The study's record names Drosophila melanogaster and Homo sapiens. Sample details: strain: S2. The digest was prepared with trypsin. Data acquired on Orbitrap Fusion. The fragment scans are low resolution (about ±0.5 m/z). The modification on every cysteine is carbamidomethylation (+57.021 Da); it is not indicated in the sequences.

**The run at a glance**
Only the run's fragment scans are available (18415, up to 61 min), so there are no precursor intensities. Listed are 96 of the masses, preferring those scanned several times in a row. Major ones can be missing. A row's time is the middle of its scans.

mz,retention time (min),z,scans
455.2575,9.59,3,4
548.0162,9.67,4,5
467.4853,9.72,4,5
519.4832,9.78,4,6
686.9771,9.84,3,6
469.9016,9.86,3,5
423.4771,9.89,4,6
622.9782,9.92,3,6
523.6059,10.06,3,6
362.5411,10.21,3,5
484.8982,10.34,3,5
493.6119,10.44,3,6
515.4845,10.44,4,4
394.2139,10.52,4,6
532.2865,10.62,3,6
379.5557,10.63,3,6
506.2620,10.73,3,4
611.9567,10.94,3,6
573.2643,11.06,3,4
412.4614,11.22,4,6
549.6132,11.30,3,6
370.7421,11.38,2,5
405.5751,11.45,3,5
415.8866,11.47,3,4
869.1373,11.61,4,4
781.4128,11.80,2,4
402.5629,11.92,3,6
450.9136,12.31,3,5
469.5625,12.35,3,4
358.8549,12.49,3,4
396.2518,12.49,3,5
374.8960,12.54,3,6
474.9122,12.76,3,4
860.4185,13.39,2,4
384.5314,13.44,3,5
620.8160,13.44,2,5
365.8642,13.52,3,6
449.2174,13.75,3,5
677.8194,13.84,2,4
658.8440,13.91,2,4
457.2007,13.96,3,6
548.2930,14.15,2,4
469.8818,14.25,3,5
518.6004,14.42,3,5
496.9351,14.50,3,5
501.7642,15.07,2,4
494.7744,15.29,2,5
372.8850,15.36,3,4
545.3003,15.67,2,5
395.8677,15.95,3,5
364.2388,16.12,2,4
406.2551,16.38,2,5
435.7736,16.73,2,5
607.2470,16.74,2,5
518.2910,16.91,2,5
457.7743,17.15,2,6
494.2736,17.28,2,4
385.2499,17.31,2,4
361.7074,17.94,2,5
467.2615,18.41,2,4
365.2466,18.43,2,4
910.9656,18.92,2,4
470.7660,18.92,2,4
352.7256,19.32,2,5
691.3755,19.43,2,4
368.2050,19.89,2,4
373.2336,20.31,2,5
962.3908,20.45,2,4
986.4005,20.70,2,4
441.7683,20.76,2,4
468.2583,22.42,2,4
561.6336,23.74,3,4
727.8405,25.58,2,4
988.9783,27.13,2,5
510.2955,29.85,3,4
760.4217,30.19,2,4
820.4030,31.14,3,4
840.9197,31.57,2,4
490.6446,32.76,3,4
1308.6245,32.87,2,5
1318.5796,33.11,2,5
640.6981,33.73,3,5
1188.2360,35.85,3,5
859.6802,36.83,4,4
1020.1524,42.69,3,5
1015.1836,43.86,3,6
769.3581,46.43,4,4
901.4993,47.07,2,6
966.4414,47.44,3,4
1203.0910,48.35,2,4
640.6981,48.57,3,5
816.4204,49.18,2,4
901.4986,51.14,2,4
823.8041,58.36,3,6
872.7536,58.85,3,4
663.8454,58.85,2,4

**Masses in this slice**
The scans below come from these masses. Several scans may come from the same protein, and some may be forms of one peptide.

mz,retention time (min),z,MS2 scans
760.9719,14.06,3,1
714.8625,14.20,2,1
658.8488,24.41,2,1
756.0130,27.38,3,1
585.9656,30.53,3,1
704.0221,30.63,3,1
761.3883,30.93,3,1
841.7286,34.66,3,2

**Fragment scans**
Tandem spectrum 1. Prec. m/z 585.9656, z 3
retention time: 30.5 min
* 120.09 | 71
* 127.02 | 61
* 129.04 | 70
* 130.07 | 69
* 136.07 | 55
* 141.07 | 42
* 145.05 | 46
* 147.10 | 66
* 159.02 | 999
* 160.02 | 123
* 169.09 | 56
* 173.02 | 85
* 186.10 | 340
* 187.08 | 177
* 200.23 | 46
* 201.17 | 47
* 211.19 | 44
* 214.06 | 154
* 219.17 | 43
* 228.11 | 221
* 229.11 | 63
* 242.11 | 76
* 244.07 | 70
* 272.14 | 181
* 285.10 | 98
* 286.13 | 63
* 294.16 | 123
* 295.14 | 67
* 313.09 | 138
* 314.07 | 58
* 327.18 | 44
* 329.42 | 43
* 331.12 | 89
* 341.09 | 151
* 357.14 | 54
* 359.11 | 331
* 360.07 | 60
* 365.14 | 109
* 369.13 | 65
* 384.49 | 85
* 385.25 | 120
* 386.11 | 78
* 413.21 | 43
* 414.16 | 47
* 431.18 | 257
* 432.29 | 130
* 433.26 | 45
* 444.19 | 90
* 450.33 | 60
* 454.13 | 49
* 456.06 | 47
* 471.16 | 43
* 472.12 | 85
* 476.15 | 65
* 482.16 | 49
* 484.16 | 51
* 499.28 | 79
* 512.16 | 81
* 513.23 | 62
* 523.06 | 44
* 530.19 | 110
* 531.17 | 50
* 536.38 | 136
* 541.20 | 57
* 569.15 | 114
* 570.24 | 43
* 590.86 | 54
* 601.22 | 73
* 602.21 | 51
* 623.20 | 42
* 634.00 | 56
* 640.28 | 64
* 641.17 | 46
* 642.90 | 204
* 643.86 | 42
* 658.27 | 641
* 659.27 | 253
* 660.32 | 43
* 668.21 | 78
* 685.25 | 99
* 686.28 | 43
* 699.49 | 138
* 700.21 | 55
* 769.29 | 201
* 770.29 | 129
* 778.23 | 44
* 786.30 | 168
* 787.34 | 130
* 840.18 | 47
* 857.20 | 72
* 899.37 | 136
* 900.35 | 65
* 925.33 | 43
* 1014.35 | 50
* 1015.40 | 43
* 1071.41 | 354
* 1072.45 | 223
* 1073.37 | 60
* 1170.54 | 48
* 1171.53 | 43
Suggested sequence: DTVELSISARDGGPNPK (confidence 0.45); or ATCISPGVVETQFAFK via the M+1 peak (confidence 0.30)
Peak labels (first sequence): 147.10: y1, 159.02: b3++, 228.11: y4++, 244.07: y2, 285.10: y6++, 341.09: y3-NH3, 512.16: y5, 530.19: a5, 569.15: y6, 570.24: y6 iso1

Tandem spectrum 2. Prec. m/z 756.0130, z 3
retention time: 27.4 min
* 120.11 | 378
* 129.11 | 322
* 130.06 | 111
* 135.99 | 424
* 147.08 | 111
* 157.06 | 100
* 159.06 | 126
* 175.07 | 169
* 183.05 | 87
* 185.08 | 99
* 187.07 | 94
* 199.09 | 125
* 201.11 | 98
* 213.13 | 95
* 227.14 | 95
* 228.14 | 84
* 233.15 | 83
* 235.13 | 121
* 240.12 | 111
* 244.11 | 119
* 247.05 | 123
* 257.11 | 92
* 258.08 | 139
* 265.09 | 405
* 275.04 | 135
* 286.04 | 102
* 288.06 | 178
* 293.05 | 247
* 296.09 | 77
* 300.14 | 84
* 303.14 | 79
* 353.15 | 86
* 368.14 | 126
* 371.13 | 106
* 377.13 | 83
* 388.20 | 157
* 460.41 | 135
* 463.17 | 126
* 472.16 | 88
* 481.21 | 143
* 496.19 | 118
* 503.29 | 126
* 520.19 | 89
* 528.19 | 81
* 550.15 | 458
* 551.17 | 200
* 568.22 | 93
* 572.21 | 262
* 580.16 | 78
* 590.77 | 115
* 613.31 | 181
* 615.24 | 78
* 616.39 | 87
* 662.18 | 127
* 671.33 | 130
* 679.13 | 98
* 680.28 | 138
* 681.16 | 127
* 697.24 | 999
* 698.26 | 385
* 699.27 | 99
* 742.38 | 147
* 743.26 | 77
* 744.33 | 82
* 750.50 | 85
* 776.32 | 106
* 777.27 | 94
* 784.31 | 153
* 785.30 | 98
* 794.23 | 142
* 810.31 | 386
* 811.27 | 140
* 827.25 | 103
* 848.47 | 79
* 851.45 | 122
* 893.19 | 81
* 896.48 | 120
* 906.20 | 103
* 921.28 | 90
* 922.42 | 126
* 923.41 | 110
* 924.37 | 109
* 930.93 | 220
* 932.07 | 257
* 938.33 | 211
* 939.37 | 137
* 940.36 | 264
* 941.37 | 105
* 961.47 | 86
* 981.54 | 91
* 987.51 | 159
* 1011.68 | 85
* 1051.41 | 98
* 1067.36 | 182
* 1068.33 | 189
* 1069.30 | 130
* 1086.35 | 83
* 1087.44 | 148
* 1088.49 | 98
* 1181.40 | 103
Suggested sequence: EYINCDKYLEQIFSCQR (confidence 0.99)
Peak labels: 120.11: imm(F), 135.99: imm(Y), 157.06: y1-H2O, 175.07: y1, 265.09: a2, 275.04: b2-H2O, 286.04: y2-NH3, 293.05: b2, 303.14: y2, 463.17: y3, 520.19: b4, 550.15: y4, 551.17: y4 iso1, 590.77: y9++, 662.18: b5-H2O, 697.24: y5, 698.26: y5 iso1, 810.31: y6, 811.27: y6 iso1, 930.93: y14++, 938.33: y7, 939.37: y7 iso1, 987.51: y15++, 1067.36: y8, 1086.35: b8

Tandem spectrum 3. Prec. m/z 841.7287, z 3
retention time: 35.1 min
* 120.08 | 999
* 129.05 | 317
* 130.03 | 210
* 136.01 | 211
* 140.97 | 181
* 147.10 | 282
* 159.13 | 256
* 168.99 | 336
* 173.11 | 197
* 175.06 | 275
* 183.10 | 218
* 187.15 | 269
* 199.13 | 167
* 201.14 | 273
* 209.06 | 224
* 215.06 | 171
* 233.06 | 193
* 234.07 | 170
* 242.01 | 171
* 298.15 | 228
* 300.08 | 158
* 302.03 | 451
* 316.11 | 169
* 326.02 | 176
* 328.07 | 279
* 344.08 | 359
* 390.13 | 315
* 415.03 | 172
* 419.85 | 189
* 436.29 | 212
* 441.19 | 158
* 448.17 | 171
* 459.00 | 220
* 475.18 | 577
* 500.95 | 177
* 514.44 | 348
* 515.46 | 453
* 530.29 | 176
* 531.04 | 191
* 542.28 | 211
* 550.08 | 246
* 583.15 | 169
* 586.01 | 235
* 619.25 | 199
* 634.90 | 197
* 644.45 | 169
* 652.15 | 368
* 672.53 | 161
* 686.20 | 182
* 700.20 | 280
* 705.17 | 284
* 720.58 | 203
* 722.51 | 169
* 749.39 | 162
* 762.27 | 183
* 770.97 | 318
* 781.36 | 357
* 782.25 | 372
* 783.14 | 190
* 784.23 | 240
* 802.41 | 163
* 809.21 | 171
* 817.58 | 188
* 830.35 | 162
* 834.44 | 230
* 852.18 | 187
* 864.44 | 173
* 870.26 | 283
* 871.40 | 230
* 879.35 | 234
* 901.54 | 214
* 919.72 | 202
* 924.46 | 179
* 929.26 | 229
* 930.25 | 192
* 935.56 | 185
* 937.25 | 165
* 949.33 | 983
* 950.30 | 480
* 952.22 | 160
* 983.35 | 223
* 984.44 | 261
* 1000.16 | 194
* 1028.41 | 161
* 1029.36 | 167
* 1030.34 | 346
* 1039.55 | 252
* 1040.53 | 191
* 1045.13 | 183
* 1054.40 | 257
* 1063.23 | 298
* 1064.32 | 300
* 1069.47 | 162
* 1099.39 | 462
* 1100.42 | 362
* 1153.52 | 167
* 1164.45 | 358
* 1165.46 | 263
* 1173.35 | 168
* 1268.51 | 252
Suggested sequence: AHNLADCFVAIFTNPAEFDASGR (confidence 0.99)
Peak labels: 120.08: imm(F), 175.06: y1, 209.06: b2, 215.06: y2-NH3, 302.03: y3-NH3, 390.13: y4, 475.18: y9++, 583.15: y11++, 652.15: y6, 781.36: y7, 782.25: b7, 783.14: b7 iso1, 852.18: y8, 929.26: b8, 949.33: y9, 950.30: y9 iso1, 1028.41: b9, 1099.39: b10, 1100.42: b10 iso1, 1164.45: y11, 1165.46: y11 iso1

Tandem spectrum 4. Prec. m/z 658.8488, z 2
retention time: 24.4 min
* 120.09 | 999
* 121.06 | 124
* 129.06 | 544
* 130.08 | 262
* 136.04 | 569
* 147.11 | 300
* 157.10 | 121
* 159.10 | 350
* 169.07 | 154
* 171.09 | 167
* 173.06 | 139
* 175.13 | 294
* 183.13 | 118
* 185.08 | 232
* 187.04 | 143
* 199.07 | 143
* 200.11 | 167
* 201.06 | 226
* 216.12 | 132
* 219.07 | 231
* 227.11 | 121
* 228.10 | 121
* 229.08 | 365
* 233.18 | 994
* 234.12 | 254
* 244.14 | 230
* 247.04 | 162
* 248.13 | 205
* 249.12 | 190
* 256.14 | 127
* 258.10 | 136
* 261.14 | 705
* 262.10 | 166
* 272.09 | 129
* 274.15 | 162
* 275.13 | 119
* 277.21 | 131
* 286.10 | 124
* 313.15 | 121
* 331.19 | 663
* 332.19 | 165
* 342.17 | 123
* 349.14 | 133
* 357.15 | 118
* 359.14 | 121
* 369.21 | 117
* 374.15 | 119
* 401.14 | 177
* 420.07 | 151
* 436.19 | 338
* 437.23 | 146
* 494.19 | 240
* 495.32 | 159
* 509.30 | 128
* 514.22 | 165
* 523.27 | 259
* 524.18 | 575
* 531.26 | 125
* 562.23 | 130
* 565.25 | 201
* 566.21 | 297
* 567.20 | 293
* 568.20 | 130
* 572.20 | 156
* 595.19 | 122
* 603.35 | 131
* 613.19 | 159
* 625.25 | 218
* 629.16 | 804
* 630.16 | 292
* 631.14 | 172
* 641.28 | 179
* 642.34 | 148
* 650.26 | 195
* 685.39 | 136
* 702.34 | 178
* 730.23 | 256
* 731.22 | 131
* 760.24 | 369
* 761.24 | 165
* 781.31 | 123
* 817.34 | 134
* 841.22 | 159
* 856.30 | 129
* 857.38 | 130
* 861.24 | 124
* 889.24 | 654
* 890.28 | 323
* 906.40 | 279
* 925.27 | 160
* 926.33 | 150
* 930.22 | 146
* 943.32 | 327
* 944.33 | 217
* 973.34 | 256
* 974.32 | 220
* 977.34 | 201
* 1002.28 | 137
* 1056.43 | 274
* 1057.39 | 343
Suggested sequence: IFISNTFYPSK (confidence 0.99)
Peak labels: 120.09: imm(F), 129.06: y1-H2O, 136.04: imm(Y), 147.11: y1, 216.12: y2-H2O, 233.18: a2, 234.12: y2, 261.14: b2, 313.15: y3-H2O, 331.19: y3, 374.15: b3, 494.19: y4, 641.28: y5, 856.30: y7, 943.32: y8, 944.33: y8 iso1, 1056.43: y9

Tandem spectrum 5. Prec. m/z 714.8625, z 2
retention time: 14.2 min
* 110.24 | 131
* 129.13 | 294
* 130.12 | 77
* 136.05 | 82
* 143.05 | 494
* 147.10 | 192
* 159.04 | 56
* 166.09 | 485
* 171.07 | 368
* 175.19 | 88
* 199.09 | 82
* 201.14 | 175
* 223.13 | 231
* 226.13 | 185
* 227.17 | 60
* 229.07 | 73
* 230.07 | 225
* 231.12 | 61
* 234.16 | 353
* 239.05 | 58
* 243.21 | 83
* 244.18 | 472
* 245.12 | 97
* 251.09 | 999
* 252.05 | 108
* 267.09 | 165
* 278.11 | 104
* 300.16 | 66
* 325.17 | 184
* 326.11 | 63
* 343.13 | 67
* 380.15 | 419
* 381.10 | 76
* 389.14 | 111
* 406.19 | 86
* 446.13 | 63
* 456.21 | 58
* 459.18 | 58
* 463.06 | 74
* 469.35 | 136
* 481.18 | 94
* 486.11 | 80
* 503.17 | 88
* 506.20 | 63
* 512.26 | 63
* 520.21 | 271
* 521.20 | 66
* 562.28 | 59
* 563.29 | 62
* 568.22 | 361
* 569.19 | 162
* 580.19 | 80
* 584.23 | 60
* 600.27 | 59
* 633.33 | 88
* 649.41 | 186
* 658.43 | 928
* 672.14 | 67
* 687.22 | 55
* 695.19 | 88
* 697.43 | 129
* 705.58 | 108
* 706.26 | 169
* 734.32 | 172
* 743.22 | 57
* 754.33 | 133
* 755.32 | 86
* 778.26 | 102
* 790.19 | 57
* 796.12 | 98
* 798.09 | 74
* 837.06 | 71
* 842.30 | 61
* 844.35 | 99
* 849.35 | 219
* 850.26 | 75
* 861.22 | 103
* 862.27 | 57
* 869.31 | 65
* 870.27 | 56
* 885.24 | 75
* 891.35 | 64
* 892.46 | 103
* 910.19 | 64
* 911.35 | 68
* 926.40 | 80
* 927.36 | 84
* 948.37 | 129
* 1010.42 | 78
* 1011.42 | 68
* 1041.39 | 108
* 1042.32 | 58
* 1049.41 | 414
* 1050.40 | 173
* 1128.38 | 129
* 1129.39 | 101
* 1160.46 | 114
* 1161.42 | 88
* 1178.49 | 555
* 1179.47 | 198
Suggested sequence: IHETVDTINQMK (confidence 0.99)
Peak labels: 129.13: y1-H2O, 147.10: y1, 223.13: a2, 251.09: b2, 278.11: y2, 380.15: b3, 381.10: b3 iso1, 389.14: y3-NH3, 406.19: y3, 481.18: b4, 503.17: y4-NH3, 520.21: y4, 521.20: y4 iso1, 562.28: b5-H2O, 580.19: b5, 633.33: y5, 658.43: y11++, 695.19: b6, 734.32: y6, 778.26: b7-H2O, 849.35: y7, 850.26: y7 iso1, 891.35: b8-H2O, 948.37: y8, 1049.41: y9, 1050.40: y9 iso1, 1160.46: y10-H2O, 1161.42: y10-H2O iso1, 1178.49: y10, 1179.47: y10 iso1

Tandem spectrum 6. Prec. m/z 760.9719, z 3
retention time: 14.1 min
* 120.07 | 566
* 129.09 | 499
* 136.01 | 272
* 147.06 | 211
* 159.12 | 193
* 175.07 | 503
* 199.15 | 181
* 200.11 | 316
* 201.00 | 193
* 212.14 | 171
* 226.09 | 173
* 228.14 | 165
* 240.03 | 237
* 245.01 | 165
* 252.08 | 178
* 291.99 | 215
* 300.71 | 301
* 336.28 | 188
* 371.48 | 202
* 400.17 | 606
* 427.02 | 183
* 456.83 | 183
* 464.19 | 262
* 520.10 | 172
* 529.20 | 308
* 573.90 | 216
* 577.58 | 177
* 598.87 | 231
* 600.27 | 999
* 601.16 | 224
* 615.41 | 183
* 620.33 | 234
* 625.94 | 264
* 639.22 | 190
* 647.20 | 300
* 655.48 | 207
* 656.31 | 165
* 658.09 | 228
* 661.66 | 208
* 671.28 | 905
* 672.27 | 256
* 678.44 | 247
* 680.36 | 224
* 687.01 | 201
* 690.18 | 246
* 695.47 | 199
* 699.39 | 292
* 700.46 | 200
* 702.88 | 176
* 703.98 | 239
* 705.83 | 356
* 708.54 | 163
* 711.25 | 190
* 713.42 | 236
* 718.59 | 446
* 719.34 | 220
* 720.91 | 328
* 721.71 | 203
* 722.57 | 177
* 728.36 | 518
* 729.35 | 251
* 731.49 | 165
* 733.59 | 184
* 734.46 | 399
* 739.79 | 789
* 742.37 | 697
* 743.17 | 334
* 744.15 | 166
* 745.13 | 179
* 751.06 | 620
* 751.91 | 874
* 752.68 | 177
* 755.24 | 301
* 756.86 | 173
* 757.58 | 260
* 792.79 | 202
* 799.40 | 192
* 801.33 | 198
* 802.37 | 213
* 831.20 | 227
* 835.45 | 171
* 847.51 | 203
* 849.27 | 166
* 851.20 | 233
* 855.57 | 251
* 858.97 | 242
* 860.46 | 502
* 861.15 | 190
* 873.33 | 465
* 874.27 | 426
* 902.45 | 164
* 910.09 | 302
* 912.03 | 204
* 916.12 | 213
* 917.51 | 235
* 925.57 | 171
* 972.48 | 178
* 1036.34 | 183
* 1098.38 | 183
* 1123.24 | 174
Suggested sequence: none found

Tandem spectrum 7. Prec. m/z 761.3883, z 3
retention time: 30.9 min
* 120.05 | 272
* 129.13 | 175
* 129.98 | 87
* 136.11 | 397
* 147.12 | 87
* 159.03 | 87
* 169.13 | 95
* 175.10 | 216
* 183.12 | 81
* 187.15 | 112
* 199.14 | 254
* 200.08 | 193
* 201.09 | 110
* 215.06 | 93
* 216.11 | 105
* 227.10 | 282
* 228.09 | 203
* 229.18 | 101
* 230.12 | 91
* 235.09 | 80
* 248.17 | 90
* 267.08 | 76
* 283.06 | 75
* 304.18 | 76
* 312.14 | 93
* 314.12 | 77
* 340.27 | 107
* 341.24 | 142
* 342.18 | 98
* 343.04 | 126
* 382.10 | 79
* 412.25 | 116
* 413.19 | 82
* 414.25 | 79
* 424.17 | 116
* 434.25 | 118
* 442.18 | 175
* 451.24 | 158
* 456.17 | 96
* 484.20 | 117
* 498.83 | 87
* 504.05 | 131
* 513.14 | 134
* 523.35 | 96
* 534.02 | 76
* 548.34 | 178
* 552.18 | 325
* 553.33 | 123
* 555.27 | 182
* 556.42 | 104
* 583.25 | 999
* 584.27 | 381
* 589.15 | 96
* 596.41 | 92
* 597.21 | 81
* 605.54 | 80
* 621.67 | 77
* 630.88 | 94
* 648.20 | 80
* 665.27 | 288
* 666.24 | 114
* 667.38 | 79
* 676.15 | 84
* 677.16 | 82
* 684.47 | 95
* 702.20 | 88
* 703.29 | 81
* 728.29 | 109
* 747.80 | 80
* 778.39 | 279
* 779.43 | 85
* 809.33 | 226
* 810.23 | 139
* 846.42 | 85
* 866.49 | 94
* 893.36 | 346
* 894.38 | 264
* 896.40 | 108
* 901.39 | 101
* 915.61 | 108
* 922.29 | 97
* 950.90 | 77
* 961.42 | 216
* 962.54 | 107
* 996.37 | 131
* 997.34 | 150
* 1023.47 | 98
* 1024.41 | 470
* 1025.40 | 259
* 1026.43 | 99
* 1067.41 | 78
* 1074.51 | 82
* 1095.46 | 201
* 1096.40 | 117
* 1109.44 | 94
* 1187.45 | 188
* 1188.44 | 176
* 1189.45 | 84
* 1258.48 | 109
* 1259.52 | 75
Suggested sequence: VRDLVPESQAYMDLLTFER (confidence 0.99)
Peak labels: 120.05: imm(F), 136.11: imm(Y), 175.10: y1, 304.18: y2, 451.24: y3, 456.17: a4, 484.20: b4, 513.14: b9++ or y8++, 548.34: b10++, 552.18: y4, 553.33: y4 iso1, 555.27: a5, 583.25: b5, 584.27: b5 iso1, 648.20: y5-NH3, 665.27: y5, 666.24: y5 iso1, 778.39: y6, 779.43: y6 iso1, 809.33: b7 or b14++, 893.36: y7, 896.40: b8, 1024.41: y8 or b9, 1095.46: b10, 1096.40: b10 iso1, 1187.45: y9, 1188.44: y9 iso1, 1258.48: y10 or b11

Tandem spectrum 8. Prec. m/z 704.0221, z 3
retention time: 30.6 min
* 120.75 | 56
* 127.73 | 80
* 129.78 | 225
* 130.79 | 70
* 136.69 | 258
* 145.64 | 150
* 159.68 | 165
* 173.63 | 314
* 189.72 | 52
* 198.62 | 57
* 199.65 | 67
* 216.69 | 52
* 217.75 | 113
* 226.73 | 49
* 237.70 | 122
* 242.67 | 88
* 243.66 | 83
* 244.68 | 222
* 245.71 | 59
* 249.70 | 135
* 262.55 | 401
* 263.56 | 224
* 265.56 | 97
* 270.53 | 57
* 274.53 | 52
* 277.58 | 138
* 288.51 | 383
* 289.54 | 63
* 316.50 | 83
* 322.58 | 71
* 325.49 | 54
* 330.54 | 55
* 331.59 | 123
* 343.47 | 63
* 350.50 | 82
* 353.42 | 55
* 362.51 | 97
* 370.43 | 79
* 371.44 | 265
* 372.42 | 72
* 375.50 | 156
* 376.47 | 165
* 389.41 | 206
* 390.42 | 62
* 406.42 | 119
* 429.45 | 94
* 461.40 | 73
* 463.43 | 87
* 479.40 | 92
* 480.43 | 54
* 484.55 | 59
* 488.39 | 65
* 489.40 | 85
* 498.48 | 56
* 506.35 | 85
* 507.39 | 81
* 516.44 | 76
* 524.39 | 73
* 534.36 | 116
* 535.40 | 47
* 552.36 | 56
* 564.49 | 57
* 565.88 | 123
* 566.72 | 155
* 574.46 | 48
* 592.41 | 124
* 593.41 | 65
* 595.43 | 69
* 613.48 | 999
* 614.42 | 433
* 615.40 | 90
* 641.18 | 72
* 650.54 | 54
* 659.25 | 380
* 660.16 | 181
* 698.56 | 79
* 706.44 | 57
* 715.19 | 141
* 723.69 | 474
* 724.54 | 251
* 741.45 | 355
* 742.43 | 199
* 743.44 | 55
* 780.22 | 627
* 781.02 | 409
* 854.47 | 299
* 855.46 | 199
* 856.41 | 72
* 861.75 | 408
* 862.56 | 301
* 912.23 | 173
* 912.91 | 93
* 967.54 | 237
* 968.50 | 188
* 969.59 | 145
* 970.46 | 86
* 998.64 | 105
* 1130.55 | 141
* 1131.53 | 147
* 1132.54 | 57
Suggested sequence: no confident match

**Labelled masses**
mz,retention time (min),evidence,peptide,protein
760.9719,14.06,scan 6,unlabelled,-
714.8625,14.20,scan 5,IHETVDTINQMK,Bap60
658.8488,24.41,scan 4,IFISNTFYPSK,Bap60
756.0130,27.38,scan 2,EYINCDKYLEQIFSCQR,Bap60
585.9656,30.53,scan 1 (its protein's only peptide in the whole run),DTVELSISARDGGPNPK (only a guess),"ft, if the peptide is right (rests on one peptide)"
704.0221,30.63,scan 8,unlabelled,-
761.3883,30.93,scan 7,VRDLVPESQAYMDLLTFER,Bap60
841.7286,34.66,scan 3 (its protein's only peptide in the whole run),AHNLADCFVAIFTNPAEFDASGR,LP01149p (Q9VWF0) (rests on one peptide)

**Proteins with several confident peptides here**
- Scans 2, 4, 5 and 7: 4 peptides of Brahma-associated protein of 60 kDa (Bap60, Q9VYG2). These scans cover residues 139-157, 186-196, 336-352 and 424-435 of its 515 residues.